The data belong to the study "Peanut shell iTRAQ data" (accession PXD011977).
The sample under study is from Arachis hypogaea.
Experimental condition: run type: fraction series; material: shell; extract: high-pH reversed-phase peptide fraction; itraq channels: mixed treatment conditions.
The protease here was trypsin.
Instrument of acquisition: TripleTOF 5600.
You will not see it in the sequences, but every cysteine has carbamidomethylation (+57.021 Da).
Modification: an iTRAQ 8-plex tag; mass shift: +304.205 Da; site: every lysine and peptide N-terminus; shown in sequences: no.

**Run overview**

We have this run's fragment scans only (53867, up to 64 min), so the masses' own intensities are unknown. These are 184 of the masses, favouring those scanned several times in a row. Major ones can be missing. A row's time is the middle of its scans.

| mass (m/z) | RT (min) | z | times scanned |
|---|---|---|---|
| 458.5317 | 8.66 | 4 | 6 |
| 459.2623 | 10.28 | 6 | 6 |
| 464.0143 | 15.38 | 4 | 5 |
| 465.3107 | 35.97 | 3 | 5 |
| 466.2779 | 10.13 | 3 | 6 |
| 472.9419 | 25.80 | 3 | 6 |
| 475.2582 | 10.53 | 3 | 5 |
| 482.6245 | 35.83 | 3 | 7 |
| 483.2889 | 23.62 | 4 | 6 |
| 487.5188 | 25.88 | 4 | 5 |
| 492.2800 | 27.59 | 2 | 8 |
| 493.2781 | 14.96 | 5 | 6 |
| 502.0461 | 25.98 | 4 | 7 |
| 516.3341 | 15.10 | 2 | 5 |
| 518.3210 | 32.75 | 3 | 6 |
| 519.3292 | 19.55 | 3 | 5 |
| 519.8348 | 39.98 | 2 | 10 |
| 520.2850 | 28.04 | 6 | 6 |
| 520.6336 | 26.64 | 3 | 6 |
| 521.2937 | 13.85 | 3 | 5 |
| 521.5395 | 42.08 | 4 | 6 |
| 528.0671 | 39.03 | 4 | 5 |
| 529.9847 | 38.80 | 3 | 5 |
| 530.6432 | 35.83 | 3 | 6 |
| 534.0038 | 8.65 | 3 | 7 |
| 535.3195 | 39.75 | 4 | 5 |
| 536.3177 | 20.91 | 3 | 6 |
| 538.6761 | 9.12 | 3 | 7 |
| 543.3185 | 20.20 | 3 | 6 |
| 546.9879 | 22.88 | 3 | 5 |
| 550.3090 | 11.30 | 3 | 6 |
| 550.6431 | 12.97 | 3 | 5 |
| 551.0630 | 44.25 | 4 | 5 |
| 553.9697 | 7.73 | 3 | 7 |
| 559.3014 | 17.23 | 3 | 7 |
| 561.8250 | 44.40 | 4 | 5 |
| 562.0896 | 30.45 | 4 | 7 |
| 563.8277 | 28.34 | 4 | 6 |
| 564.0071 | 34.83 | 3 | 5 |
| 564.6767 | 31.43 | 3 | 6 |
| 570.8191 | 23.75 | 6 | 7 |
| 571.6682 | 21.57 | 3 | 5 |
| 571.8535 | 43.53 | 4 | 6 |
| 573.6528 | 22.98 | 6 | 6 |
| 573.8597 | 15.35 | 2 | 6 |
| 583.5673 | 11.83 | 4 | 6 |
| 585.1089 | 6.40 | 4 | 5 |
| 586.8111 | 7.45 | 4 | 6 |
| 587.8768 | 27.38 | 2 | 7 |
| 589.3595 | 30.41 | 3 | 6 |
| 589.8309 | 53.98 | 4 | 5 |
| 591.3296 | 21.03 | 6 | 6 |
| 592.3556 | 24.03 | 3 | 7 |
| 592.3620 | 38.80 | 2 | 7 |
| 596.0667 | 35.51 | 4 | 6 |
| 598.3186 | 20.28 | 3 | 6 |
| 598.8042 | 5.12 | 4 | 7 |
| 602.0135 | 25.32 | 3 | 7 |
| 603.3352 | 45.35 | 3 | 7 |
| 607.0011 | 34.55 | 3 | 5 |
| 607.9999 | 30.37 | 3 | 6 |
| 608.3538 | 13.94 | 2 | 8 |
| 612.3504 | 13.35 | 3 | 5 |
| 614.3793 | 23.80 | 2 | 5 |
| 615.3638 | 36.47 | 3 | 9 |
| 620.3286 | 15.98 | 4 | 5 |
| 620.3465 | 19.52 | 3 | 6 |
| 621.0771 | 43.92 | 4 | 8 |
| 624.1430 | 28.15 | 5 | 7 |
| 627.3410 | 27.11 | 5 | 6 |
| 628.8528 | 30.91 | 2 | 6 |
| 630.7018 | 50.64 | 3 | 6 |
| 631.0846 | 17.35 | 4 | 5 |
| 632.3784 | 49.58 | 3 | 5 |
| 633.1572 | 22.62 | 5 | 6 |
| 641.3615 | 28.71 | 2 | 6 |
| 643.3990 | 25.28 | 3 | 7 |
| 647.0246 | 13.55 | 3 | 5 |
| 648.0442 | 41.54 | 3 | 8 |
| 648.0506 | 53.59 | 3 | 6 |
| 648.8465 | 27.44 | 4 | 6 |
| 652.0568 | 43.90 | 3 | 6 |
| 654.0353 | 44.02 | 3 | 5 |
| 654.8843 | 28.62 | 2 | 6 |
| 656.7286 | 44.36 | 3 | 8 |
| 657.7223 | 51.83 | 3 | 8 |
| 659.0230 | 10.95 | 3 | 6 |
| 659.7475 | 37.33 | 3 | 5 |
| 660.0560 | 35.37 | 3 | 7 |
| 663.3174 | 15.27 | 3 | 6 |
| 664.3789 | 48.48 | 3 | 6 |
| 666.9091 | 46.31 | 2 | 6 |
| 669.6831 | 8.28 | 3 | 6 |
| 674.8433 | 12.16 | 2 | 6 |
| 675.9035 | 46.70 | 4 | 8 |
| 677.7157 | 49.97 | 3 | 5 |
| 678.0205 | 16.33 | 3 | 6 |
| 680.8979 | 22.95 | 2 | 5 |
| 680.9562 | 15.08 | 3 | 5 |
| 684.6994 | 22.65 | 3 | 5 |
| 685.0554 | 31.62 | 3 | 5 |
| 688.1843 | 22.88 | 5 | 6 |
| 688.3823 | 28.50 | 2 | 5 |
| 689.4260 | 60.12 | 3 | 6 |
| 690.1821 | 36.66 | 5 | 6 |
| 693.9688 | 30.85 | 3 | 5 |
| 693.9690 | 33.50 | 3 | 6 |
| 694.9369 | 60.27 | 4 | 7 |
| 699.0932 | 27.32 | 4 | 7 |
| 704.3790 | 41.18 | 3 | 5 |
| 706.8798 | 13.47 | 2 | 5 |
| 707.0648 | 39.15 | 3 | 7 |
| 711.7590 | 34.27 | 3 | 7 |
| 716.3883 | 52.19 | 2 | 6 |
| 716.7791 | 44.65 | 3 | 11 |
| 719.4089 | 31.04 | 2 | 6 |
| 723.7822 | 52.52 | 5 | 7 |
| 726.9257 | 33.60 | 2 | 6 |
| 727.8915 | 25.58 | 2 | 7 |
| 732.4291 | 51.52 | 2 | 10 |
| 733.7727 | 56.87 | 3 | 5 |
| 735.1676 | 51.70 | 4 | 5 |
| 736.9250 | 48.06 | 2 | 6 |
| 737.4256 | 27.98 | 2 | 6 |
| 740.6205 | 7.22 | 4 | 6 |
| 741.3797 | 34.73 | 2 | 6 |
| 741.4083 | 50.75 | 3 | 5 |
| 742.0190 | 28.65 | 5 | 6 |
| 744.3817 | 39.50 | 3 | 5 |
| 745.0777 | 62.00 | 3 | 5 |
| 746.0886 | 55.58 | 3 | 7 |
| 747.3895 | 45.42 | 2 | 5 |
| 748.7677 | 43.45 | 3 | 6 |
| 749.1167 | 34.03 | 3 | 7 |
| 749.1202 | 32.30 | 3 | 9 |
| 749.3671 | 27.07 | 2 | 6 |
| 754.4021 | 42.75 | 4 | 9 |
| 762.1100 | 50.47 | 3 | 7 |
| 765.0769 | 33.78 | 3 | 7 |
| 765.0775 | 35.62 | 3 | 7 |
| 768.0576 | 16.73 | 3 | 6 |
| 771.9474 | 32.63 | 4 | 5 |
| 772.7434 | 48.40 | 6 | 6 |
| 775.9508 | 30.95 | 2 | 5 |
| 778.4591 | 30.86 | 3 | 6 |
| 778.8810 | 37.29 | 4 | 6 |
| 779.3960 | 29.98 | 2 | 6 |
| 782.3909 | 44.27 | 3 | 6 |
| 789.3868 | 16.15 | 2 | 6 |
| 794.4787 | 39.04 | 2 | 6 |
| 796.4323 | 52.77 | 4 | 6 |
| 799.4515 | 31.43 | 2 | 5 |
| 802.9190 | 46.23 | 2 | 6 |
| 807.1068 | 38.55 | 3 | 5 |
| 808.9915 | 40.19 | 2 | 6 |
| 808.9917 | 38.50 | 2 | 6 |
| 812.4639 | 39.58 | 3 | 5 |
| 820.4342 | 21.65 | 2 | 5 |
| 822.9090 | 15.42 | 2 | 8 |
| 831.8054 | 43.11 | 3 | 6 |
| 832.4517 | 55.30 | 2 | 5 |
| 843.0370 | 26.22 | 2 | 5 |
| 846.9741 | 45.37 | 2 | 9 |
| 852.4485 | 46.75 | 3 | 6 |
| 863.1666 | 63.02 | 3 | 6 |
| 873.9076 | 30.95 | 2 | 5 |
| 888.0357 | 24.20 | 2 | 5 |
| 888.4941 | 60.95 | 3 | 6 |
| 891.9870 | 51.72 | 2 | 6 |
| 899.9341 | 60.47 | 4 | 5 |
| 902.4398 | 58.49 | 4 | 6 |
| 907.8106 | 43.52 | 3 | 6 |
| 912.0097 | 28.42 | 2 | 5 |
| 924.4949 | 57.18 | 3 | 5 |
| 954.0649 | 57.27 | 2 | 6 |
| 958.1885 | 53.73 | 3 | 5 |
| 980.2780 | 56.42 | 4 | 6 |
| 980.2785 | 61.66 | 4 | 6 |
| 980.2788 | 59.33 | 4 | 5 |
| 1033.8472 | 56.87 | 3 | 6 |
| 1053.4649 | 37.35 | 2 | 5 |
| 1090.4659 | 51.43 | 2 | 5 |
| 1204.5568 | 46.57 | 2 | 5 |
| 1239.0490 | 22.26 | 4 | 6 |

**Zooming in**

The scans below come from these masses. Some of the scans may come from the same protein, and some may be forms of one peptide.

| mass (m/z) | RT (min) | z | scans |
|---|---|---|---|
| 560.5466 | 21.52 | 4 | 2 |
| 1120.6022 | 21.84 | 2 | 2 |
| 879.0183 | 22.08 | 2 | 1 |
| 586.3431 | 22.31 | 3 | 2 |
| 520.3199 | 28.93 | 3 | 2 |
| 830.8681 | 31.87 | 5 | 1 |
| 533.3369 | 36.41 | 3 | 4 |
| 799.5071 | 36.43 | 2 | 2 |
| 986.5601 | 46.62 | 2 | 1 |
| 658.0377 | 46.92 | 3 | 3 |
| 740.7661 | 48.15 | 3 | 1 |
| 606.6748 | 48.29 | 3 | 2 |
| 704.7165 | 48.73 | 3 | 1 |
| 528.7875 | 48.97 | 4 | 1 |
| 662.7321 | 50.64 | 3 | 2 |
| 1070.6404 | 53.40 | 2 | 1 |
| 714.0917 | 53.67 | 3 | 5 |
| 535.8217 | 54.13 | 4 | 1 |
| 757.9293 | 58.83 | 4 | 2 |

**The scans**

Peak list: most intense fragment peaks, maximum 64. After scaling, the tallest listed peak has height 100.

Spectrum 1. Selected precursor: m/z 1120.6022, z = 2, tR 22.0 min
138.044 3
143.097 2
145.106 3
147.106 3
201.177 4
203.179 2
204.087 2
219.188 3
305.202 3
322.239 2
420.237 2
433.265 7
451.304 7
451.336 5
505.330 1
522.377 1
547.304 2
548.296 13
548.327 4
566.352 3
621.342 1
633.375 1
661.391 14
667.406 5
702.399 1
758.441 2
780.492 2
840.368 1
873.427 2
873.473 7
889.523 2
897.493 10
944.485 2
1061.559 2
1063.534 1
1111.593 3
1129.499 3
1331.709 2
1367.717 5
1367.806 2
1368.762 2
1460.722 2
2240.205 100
Likeliest peptide: QDLPN[Deamidated]AMNAAEITDK, high
Protein: ADP-ribosylation factor (Ahy_B09g096084, A0A444XI55)
Fragment annotation: y2 (566.352), y3 (667.406), y4 (780.492), y10 (1367.717), b1 (433.265), b2 (548.296), b3 (661.391), b4 (758.441), b5 (873.473), b6 (944.485), b11 (1460.722), y2-H2O (548.327), a3 (633.375), precursor-H2O²⁺ (1111.593), precursor (2240.205)

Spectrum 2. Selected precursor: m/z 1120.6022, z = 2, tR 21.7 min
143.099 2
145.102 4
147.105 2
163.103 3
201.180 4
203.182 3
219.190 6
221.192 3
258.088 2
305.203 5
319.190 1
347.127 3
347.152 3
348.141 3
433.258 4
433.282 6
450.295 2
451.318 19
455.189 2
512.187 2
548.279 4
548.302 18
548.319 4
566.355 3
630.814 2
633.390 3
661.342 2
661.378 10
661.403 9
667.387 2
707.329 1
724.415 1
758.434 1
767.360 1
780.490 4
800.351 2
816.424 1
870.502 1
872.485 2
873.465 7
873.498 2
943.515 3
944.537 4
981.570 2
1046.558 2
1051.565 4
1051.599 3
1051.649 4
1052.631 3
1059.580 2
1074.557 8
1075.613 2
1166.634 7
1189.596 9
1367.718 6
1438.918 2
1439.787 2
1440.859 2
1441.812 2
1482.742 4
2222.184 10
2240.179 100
The same precursor as scan 1 and at about the same time. A modification may sit on another residue here, which would move the fragments between the two sites. The peaks in common include that scan's b2, b3, b4, y2 and y4.
Likeliest peptide: QDLPNAMN[Deamidated]AAEITDK, fairly high
Protein: ADP-ribosylation factor (Ahy_B09g096084, A0A444XI55)
Fragment annotation: y1 (451.318), y2 (566.355), y3 (667.387), y4 (780.490), y7 (1051.599), y8 (1166.634), y11 (1482.742), b2 (548.302), b3 (661.378), b4 (758.434), b5 (872.485), b6 (943.515), b7 (1074.557), b8 (1189.596), a3 (633.390), a7 (1046.558), precursor (2240.179)

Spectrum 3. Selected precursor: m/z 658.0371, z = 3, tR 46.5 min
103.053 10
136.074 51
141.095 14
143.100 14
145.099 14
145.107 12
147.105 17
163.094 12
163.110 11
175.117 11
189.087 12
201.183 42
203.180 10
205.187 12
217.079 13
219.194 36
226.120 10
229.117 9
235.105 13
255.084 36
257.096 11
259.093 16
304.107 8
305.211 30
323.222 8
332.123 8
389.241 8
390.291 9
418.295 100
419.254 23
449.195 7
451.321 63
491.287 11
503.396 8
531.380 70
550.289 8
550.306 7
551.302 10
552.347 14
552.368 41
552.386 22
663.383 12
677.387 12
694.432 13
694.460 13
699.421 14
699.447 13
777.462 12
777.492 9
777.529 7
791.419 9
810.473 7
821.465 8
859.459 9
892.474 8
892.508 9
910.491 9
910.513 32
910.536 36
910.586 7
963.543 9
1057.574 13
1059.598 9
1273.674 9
Likeliest peptide: LLYTDFSEFTK, high
Protein: cytokinin dehydrogenase (Ahy_A01g001621, A0A445ENX5)
Fragment annotation: y1 (451.321), y2 (552.368), y3 (699.447), b1 (418.295), b2 (531.380), b3 (694.432), b5 (910.513), b6 (1057.574), b8 (1273.674), y4-H2O (810.473), b4-H2O (777.492), b5-H2O (892.508), a2 (503.396), imm Y (136.074), tag ion (305.211)

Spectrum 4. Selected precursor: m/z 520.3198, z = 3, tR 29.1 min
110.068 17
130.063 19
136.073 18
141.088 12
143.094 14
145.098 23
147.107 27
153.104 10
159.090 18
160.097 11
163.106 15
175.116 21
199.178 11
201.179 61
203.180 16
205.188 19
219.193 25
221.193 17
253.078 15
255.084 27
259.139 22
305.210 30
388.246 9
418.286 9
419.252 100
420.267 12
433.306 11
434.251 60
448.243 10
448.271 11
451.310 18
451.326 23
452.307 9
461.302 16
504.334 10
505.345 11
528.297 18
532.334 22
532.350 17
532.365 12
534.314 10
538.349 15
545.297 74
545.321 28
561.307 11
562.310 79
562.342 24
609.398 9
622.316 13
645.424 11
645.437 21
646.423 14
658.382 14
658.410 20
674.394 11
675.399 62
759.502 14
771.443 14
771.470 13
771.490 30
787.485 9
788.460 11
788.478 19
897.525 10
Likeliest peptide: EQLIIIPTATR, high
Protein: AP-2 complex subunit alpha (Ahy_A08g039418, A0A445BW90)
Fragment annotation: y1 (175.116), y4 (448.243), y5 (545.297), y6 (658.382), y7 (771.470), b1 (434.251), b2 (562.310), b3 (675.399), b4 (788.478), y2-NH3 (259.139), b4-NH3 (771.443), a2 (534.314), tag ion (305.210)

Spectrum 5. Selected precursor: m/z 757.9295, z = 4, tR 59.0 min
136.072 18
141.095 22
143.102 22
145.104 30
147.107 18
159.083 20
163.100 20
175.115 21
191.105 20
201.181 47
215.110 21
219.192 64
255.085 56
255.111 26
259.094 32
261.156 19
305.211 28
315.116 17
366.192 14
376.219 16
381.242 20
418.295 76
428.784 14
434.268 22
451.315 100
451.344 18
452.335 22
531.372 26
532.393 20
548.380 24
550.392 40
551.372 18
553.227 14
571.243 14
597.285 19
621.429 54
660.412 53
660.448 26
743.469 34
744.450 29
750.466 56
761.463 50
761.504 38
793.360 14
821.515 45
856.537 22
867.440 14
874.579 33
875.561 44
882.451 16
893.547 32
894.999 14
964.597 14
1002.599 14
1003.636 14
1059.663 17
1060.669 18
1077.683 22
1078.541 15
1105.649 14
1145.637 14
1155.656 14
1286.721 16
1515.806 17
Likeliest peptide: LLETLQGSASVDESAFLAAAEAVK, fairly high
Protein: tRNA (guanine-N(7)-)-methyltransferase non-catalytic subunit (Ahy_A06g026471, A0A445CKJ1)
Fragment annotation: y1 (451.315), y2 (550.392), y3 (621.429), y4 (750.466), y5 (821.515), b1 (418.295), b2 (531.372), b3 (660.412), b4 (761.463), b6 (1002.599), b4-H2O (743.469), b5-H2O (856.537), b10-H2O (1286.721), tag ion (305.211)

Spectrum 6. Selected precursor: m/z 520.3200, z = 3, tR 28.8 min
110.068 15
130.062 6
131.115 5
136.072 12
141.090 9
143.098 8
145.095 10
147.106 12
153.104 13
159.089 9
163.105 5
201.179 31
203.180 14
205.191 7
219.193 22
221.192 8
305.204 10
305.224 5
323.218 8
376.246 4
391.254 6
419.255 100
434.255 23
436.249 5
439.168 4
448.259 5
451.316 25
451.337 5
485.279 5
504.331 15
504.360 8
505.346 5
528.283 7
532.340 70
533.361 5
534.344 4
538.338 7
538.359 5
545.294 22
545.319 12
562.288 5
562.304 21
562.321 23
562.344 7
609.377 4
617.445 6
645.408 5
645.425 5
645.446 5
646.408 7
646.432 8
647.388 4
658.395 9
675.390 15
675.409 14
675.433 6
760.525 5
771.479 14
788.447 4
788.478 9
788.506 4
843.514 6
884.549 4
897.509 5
The same precursor as scan 4 and at about the same time. Recurring here: that scan's b1, b2, b3, b4, y5, y6 and y7.
Likeliest peptide: EQLIIIPTATR, high
Protein: AP-2 complex subunit alpha (Ahy_A08g039418, A0A445BW90)
Fragment annotation: y4 (448.259), y5 (545.294), y6 (658.395), y7 (771.479), y8 (884.549), b1 (434.255), b2 (562.321), b3 (675.390), b4 (788.478), y5-NH3 (528.283)

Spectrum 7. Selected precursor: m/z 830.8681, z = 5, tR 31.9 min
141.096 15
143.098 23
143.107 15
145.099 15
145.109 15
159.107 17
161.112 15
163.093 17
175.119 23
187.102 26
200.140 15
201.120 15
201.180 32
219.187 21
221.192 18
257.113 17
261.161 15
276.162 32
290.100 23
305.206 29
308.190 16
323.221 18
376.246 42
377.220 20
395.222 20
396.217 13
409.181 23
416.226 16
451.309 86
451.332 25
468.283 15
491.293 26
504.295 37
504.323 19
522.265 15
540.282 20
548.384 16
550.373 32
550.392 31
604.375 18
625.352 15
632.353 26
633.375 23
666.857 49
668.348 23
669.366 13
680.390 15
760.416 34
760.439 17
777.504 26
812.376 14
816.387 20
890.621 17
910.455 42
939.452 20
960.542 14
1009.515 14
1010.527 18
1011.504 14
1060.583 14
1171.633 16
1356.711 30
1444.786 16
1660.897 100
Likeliest peptide: AQQQAQTSNALVVQDQRPAN[Deamidated]GAPPLSVGQLNLVK, very low; or AQQQAQTSNALVVQDQRPANGAPPLSVGQLNLVK at M+1, very low; or AQQQAQTSN[Deamidated]ALVVQDQRPANGAPPLSVGQLNLVK, very low
Protein: AP-2 complex subunit alpha (Ahy_A08g039418, A0A445BW90), if the peptide is right
Fragment annotation (first sequence): y1 (451.309), y2 (550.392), y4 (777.504), b1 (376.246), b2 (504.295), b3 (632.353), b4 (760.416), b7 (1060.583), a3 (604.375)

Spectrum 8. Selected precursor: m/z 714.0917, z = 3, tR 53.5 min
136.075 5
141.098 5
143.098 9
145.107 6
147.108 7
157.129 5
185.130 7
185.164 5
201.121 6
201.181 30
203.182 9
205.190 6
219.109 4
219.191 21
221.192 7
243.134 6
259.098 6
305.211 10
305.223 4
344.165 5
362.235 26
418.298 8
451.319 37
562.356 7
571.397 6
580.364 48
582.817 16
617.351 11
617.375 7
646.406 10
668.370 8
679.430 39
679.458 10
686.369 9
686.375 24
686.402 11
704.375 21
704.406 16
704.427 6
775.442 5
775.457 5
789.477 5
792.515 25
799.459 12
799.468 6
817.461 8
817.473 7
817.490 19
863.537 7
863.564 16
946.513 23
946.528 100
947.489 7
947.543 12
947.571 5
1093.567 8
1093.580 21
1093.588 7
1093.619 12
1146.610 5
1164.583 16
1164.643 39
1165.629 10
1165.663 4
Likeliest peptide: GPGTSIEFALAIVEK, high
Protein: DJ-1/PfpI domain-containing protein (Ahy_B08g092399, A0A444Y3Z7)
Fragment annotation: y1 (451.319), y2 (580.364), y3 (679.430), y4 (792.515), y5 (863.537), b1 (362.235), b4 (617.351), b5 (704.375), b6 (817.473), b7 (946.513), b8 (1093.580), b9 (1164.643), y2-H2O (562.356), b5-H2O (686.375), b6-H2O (799.459), b9-H2O (1146.610), a6 (789.477), int AL (185.130), int IE (243.134), tag ion (305.211)

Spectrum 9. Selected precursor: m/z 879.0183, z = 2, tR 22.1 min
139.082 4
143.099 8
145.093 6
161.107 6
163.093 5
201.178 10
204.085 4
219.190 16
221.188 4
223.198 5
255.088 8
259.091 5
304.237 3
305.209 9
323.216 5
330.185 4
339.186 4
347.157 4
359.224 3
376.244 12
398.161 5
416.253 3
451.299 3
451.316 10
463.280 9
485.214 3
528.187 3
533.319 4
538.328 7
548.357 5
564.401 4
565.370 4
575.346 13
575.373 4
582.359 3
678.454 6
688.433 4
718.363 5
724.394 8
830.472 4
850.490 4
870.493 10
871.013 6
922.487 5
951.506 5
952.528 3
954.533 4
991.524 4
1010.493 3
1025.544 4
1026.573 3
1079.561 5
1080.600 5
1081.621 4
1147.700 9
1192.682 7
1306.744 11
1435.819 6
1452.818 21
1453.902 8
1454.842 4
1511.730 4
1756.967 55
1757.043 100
Likeliest peptide: ASFNLNQLNK, high
Protein: Peroxidase (Ahy_A06g029711, A0A445CU35)
Fragment annotation: y1 (451.316), y2 (565.370), y3 (678.454), b1 (376.244), b2 (463.280), b4 (724.394), b6 (951.506), b7 (1079.561), b8 (1192.682), a3 (582.359), precursor-NH3²⁺ (870.493), tag ion (305.209)

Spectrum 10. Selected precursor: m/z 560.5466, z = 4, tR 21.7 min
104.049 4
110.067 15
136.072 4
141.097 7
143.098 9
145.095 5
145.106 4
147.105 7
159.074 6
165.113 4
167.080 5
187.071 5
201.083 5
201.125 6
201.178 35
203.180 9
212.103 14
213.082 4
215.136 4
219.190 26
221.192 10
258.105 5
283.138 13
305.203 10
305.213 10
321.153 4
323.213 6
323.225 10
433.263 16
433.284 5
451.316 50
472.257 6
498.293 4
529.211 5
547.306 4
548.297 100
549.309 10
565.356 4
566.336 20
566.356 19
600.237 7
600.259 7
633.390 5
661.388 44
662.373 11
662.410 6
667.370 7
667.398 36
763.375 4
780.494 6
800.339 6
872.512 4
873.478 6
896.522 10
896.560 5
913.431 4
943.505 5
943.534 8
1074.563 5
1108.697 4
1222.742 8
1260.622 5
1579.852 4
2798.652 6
Relative to scan 1, the neutral mass is about 1.03 Da lighter. The peaks in common include that scan's b1, b2, b3 and y3.
Likeliest peptide: QDLPNAMNAAEITDK, high
Protein: ADP-ribosylation factor (Ahy_B09g096084, A0A444XI55)
Fragment annotation: y1 (451.316), y2 (566.336), y3 (667.398), b1 (433.263), b2 (548.297), b3 (661.388), b6 (943.505), b7 (1074.563), y2-NH3 (549.309), a3 (633.390), int PN (212.103), int PNA (283.138), tag ion (305.213)

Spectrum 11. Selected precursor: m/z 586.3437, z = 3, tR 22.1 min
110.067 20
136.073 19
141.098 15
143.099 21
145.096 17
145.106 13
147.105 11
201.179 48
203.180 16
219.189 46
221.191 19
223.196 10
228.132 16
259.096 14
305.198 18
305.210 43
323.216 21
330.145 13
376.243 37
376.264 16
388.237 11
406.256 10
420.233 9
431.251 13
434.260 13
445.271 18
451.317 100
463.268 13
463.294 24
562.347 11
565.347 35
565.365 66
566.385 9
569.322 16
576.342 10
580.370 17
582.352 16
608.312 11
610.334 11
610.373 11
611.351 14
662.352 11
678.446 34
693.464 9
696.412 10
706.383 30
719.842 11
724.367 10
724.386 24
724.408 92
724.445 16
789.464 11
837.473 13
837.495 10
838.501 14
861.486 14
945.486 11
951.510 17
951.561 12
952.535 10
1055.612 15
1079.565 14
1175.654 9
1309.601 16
The same neutral mass as scan 9, at another charge and at about the same time. Recurring here: scan 9's b1, b4, b6, b7, y1, y2 and y3.
Likeliest peptide: ASFNLNQLNK, high
Protein: Peroxidase (Ahy_A06g029711, A0A445CU35)
Fragment annotation: y1 (451.317), y2 (565.365), y3 (678.446), b1 (376.243), b3 (610.334), b4 (724.386), b5 (837.473), b6 (951.510), b7 (1079.565), y4-NH3 (789.464), b2-H2O (445.271), b4-H2O (706.383), b8-NH3 (1175.654), a3 (582.352), tag ion (305.210)

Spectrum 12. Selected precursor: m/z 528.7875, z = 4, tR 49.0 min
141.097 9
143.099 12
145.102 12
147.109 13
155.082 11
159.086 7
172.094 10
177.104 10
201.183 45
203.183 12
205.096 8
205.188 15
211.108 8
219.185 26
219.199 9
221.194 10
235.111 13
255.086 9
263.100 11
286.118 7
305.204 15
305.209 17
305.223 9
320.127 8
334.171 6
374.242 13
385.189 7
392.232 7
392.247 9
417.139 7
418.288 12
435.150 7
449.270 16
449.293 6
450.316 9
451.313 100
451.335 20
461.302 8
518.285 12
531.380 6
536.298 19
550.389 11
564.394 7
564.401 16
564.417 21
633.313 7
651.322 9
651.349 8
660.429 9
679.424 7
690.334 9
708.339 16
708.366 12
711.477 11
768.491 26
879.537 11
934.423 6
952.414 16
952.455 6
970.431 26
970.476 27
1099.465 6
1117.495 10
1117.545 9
Likeliest peptide: SGSN[Deamidated]GFDFVQGFLK, high
Protein: cytokinin dehydrogenase (Ahy_A01g001621, A0A445ENX5)
Fragment annotation: y1 (451.313), y2 (564.401), y3 (711.477), y4 (768.491), b1 (392.247), b2 (449.270), b3 (536.298), b4 (651.322), b5 (708.339), b7 (970.431), b8 (1117.495), y5-NH3 (879.537), b3-H2O (518.285), b4-H2O (633.313), b5-H2O (690.334), b7-H2O (952.414), int N[Deamidated]GFD (435.150)

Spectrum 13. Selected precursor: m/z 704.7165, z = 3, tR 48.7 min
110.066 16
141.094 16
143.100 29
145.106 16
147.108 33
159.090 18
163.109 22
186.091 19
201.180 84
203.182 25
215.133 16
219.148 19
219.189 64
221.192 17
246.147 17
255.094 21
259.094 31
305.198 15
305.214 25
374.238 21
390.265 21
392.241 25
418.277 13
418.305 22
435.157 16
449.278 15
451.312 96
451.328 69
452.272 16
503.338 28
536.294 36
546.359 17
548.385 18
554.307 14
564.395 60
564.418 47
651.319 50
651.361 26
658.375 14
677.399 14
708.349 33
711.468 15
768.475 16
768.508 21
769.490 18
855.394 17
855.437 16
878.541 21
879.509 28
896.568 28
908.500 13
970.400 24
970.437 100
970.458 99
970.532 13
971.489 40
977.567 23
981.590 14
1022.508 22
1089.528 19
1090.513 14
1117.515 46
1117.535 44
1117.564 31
The same neutral mass as scan 12, at another charge and at about the same time. Recurring here: that scan's b4, b5, b7, b8, y1, y2, y3 and y4.
Likeliest peptide: SGSN[Deamidated]GFDFVQGFLK, high
Protein: cytokinin dehydrogenase (Ahy_A01g001621, A0A445ENX5)
Fragment annotation: y1 (451.312), y2 (564.395), y3 (711.468), y4 (768.475), y5 (896.568), b1 (392.241), b3 (536.294), b4 (651.319), b5 (708.349), b6 (855.394), b7 (970.437), b8 (1117.515), y5-NH3 (879.509)

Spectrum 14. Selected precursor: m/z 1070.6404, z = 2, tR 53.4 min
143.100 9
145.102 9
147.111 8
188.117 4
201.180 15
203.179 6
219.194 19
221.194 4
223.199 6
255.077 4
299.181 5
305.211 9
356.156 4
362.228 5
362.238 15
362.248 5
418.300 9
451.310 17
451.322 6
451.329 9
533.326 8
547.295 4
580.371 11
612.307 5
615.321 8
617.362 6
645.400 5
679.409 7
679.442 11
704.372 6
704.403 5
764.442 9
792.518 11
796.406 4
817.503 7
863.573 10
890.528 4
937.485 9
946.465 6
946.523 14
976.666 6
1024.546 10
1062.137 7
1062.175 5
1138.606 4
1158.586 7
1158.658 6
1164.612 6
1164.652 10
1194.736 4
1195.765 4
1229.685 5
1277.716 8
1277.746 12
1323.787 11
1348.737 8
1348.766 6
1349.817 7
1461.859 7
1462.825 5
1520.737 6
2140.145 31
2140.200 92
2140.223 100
The same neutral mass as scan 8, at another charge and at about the same time. The peaks in common include scan 8's b1, b4, b7, y1, y2, y3 and y4.
Likeliest peptide: GPGTSIEFALAIVEK, high
Protein: DJ-1/PfpI domain-containing protein (Ahy_B08g092399, A0A444Y3Z7)
Fragment annotation: y1 (451.322), y2 (580.371), y3 (679.442), y4 (792.518), y5 (863.573), y8 (1194.736), y9 (1323.787), b1 (362.238), b4 (617.362), b5 (704.403), b7 (946.523), b9 (1164.612), b10 (1277.716), b11 (1348.737), b12 (1461.859), precursor-NH3²⁺ (1062.137)

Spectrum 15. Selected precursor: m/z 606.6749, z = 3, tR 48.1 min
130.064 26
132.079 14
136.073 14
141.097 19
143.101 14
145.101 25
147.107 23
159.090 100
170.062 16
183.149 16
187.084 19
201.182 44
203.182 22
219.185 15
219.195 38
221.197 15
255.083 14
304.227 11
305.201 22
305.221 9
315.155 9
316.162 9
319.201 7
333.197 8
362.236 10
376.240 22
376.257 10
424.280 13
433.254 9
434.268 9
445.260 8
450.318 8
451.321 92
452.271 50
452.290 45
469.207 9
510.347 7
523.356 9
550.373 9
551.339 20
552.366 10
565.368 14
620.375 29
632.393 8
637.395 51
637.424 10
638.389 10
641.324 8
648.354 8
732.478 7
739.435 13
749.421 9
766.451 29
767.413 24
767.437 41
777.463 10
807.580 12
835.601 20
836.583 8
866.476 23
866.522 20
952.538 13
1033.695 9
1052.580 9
Likeliest peptide: FVSEVWEWK, high
Protein: Valine--tRNA ligase, mitochondrial (Ahy_A10g047195, A0A445B1V1)
Fragment annotation: y1 (451.321), y2 (637.395), y2²⁺ (319.201), y3 (766.451), y4 (952.538), b1 (452.290), b2 (551.339), b3 (638.389), b4 (767.413), b5 (866.476), b6 (1052.580), b3-H2O (620.375), b4-H2O (749.421), a1 (424.280), a2 (523.356), a4 (739.435), imm W (159.090)

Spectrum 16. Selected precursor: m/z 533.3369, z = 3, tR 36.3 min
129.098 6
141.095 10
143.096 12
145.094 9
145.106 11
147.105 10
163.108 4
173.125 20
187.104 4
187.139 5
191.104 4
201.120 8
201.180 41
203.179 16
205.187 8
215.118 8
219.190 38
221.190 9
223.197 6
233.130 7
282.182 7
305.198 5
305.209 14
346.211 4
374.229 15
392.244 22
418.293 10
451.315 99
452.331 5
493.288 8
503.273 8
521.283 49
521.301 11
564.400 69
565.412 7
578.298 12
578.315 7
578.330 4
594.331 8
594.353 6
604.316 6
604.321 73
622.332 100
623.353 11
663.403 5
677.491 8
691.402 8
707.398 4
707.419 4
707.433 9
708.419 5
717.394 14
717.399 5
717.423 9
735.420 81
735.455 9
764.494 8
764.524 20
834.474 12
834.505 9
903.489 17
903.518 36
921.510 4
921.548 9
Likeliest peptide: SETLVSLLK, high
Protein: DJ-1/PfpI domain-containing protein (Ahy_B08g092399, A0A444Y3Z7)
Fragment annotation: y1 (451.315), y2 (564.400), y3 (677.491), y4 (764.524), b1 (392.244), b2 (521.283), b3 (622.332), b4 (735.420), b5 (834.474), b6 (921.510), b2-H2O (503.273), b3-H2O (604.321), b4-H2O (717.399), b6-H2O (903.518), a2 (493.288), a3 (594.331), a4 (707.419), tag ion (305.209)

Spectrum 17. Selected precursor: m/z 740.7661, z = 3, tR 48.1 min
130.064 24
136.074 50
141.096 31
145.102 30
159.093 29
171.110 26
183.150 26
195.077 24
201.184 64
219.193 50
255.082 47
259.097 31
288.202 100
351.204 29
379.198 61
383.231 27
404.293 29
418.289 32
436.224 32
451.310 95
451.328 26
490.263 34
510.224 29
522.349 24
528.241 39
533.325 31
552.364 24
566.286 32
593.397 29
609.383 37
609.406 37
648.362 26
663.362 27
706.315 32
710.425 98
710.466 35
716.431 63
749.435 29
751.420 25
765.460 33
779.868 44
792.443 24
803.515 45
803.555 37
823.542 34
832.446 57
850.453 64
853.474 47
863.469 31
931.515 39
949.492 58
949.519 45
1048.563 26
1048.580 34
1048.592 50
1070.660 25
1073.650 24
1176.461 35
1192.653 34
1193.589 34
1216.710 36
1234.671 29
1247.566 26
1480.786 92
Likeliest peptide: LDDTTVVVSYITGTK, high
Protein: Protein phosphatase (Ahy_B06g086099, A0A444YWU5)
Fragment annotation: y1 (451.310), y2 (552.364), y3 (609.383), y4 (710.425), b1 (418.289), b2 (533.325), b3 (648.362), b5 (850.453), b6 (949.519), b7 (1048.580), b9 (1234.671), b5-H2O (832.446), b6-H2O (931.515), imm Y (136.074)

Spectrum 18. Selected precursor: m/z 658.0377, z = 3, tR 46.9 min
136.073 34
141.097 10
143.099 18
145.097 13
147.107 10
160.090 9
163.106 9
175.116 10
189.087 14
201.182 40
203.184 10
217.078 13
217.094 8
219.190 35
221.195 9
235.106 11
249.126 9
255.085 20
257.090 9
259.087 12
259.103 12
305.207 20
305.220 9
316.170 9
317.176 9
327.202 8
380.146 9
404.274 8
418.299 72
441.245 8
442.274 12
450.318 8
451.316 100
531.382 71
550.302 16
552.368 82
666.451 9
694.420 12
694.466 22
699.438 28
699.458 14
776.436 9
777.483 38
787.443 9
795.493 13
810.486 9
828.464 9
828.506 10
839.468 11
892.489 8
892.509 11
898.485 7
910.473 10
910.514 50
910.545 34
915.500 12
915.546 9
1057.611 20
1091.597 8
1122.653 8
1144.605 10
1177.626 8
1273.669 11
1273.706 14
Same precursor as scan 3 and at about the same time. Shared peaks include scan 3's b1, b2, b5, b8, y1, y2 and y3.
Likeliest peptide: LLYTDFSEFTK, high
Protein: cytokinin dehydrogenase (Ahy_A01g001621, A0A445ENX5)
Fragment annotation: y1 (451.316), y2 (552.368), y3 (699.438), y4 (828.464), y5 (915.500), y7 (1177.626), b1 (418.299), b2 (531.382), b4 (795.493), b5 (910.514), b7 (1144.605), b8 (1273.669), y5-NH3 (898.485), b4-H2O (777.483), b5-H2O (892.509), a3 (666.451), int FT (249.126), int YTD (380.146), imm Y (136.073)

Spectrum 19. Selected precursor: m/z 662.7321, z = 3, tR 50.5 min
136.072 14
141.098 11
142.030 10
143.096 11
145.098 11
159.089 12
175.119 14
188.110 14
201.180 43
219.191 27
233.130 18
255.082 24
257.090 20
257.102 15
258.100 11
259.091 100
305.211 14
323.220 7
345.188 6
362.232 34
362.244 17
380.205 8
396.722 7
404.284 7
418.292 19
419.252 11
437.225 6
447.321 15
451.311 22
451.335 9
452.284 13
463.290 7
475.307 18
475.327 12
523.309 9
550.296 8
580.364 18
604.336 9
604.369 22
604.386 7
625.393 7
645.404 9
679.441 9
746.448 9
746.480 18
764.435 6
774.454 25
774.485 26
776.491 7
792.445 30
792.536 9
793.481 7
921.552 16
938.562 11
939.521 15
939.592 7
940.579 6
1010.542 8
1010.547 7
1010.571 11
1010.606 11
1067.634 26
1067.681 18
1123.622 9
Compared with scan 8, the neutral mass is about 154.08 Da lighter. Recurring here: scan 8's b1, y1, y2 and y3. Shifted by that mass: that scan's b7 to 792.445 (b5 here), b8 to 939.521 (b6 here), b9 to 1010.547 (b7 here).
Likeliest peptide: GTSIEFALAIVEK, high
Protein: DJ-1/PfpI domain-containing protein (Ahy_B08g092399, A0A444Y3Z7)
Fragment annotation: y1 (451.311), y2 (580.364), y3 (679.441), b1 (362.232), b2 (463.290), b5 (792.445), b6 (939.521), b7 (1010.547), b8 (1123.622)

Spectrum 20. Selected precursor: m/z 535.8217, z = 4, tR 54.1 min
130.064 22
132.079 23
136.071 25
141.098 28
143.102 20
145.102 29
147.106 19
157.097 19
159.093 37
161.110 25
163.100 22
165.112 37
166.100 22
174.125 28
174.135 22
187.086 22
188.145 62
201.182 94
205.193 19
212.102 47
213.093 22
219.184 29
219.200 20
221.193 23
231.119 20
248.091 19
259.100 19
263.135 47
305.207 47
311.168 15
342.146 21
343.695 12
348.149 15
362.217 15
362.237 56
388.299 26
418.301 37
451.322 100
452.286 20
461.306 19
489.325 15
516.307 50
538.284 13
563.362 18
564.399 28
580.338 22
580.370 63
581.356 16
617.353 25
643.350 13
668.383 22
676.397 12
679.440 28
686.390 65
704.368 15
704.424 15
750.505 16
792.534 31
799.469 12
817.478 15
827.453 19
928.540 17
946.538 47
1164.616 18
The same neutral mass as scan 8, in a different charge state. Shared peaks include scan 8's b1, b4, b6, y1, y2, y3 and y4.
Likeliest peptide: GPGTSIEFALAIVEK, high
Protein: DJ-1/PfpI domain-containing protein (Ahy_B08g092399, A0A444Y3Z7)
Fragment annotation: y1 (451.322), y2 (580.370), y3 (679.440), y4 (792.534), b1 (362.237), b3 (516.307), b4 (617.353), b6 (817.478), b7 (946.538), b9 (1164.616), b5-H2O (686.390), b6-H2O (799.469)

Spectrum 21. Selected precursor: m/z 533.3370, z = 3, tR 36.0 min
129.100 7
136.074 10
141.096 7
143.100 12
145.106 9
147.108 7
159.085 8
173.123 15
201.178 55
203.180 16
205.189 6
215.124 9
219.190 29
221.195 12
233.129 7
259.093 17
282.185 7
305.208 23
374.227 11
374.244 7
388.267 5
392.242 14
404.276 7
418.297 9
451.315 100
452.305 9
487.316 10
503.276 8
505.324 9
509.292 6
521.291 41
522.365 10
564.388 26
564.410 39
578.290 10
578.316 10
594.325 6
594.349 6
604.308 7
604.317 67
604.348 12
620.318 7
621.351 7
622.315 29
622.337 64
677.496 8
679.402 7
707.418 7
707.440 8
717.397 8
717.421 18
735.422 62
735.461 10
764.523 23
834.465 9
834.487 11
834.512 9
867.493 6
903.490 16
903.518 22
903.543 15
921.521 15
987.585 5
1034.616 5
The same precursor as scan 16 and at about the same time. The peaks in common include scan 16's b3, b4, b5, b6, y1, y2, y3 and y4.
Likeliest peptide: SETLVSLLK, high
Protein: DJ-1/PfpI domain-containing protein (Ahy_B08g092399, A0A444Y3Z7)
Fragment annotation: y1 (451.315), y2 (564.410), y3 (677.496), y4 (764.523), b1 (392.242), b2 (521.291), b3 (622.337), b4 (735.422), b5 (834.487), b6 (921.521), b7 (1034.616), y4-NH3²⁺ (374.244), b2-H2O (503.276), b3-H2O (604.317), b4-H2O (717.397), b6-H2O (903.518), a3 (594.349)

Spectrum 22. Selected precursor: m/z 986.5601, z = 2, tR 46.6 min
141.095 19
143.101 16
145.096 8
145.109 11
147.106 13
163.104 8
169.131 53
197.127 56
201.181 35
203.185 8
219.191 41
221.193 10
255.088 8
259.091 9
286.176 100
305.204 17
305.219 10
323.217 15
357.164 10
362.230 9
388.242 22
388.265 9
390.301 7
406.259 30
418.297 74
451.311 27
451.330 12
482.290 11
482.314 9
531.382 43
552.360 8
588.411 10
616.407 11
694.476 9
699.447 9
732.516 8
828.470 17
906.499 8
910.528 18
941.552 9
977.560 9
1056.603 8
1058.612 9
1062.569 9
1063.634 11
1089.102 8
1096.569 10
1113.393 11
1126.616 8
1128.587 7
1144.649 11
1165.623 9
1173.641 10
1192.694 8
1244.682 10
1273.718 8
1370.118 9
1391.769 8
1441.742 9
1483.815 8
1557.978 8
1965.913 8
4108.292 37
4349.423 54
Same neutral mass as scan 18, at another charge and at about the same time. Recurring here: that scan's b1, b2, b5, y1, y2, y3 and y4.
Likeliest peptide: LLYTDFSEFTK, high
Protein: cytokinin dehydrogenase (Ahy_A01g001621, A0A445ENX5)
Fragment annotation: y1 (451.311), y2 (552.360), y3 (699.447), y4 (828.470), y6 (1062.569), y9 (1441.742), b1 (418.297), b2 (531.382), b5 (910.528), b7-H2O (1126.616), a1 (390.301), precursor-H2O²⁺ (977.560)

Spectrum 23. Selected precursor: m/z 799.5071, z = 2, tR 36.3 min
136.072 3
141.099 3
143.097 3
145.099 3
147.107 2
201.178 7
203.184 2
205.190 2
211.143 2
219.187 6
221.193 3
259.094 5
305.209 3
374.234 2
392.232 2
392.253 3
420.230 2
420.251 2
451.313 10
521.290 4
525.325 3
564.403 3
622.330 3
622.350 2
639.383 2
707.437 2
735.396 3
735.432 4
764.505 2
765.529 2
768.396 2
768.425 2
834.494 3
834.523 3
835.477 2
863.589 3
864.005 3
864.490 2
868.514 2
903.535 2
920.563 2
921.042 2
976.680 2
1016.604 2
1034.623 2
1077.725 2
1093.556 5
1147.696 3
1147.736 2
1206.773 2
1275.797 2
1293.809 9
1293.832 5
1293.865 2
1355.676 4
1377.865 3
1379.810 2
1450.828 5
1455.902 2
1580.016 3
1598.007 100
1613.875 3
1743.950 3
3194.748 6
The same neutral mass as scan 21, in a different charge state and at about the same time. Shared peaks include scan 21's b2, b3, b4, b5, b7, y1, y2 and y4.
Likeliest peptide: SETLVSLLK, high
Protein: DJ-1/PfpI domain-containing protein (Ahy_B08g092399, A0A444Y3Z7)
Fragment annotation: y1 (451.313), y2 (564.403), y4 (764.505), y5 (863.589), y6 (976.680), y7 (1077.725), y8 (1206.773), b1 (392.253), b2 (521.290), b3 (622.330), b4 (735.432), b5 (834.494), b7 (1034.623), b8 (1147.696), b7-H2O (1016.604), precursor (1598.007)

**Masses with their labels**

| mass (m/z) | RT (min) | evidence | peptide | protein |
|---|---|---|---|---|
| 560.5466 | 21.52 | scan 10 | QDLPNAMNAAEITDK | ADP-ribosylation factor (A0A444XI55) |
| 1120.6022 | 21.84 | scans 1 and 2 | QDLPN[Deamidated]AMNAAEITDK | ADP-ribosylation factor (A0A444XI55) |
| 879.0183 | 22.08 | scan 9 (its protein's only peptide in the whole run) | ASFNLNQLNK | Peroxidase (A0A445CU35) (rests on one peptide) |
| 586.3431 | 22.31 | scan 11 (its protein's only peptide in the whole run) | ASFNLNQLNK | Peroxidase (A0A445CU35) (rests on one peptide) |
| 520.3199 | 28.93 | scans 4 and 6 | EQLIIIPTATR | AP-2 complex subunit alpha (A0A445BW90) |
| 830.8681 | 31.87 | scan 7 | AQQQAQTSNALVVQDQRPAN[Deamidated]GAPPLSVGQLNLVK (only a guess) | AP-2 complex subunit alpha (A0A445BW90), if the peptide is right |
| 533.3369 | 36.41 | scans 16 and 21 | SETLVSLLK | DJ-1/PfpI domain-containing protein (A0A444Y3Z7) |
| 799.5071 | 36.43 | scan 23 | SETLVSLLK | DJ-1/PfpI domain-containing protein (A0A444Y3Z7) |
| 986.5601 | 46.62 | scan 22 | LLYTDFSEFTK | cytokinin dehydrogenase (A0A445ENX5) |
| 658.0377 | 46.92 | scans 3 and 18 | LLYTDFSEFTK | cytokinin dehydrogenase (A0A445ENX5) |
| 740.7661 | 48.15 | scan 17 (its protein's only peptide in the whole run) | LDDTTVVVSYITGTK | Protein phosphatase (A0A444YWU5) (rests on one peptide) |
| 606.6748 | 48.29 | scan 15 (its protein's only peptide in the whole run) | FVSEVWEWK | Valine--tRNA ligase, mitochondrial (A0A445B1V1) (rests on one peptide) |
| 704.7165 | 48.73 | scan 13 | SGSN[Deamidated]GFDFVQGFLK | cytokinin dehydrogenase (A0A445ENX5) |
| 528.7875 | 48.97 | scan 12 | SGSN[Deamidated]GFDFVQGFLK | cytokinin dehydrogenase (A0A445ENX5) |
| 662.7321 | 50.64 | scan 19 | GTSIEFALAIVEK | DJ-1/PfpI domain-containing protein (A0A444Y3Z7) |
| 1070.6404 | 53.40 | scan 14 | GPGTSIEFALAIVEK | DJ-1/PfpI domain-containing protein (A0A444Y3Z7) |
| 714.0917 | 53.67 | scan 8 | GPGTSIEFALAIVEK | DJ-1/PfpI domain-containing protein (A0A444Y3Z7) |
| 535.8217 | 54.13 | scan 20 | GPGTSIEFALAIVEK | DJ-1/PfpI domain-containing protein (A0A444Y3Z7) |
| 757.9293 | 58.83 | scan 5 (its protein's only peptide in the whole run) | LLETLQGSASVDESAFLAAAEAVK | tRNA (guanine-N(7)-)-methyltransferase non-catalytic subunit (A0A445CKJ1) (rests on one peptide) |

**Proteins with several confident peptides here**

- Scans 3, 12, 13, 18 and 22: 2 peptides of cytokinin dehydrogenase (Ahy_A01g001621, A0A445ENX5). These scans cover residues 263-273 and 285-298 of its 532 residues.
- Scans 8, 14, 16, 19, 20, 21 and 23: 3 peptides of DJ-1/PfpI domain-containing protein (Ahy_B08g092399, A0A444Y3Z7). These scans cover residues 329-337 and 398-412 of its 431 residues.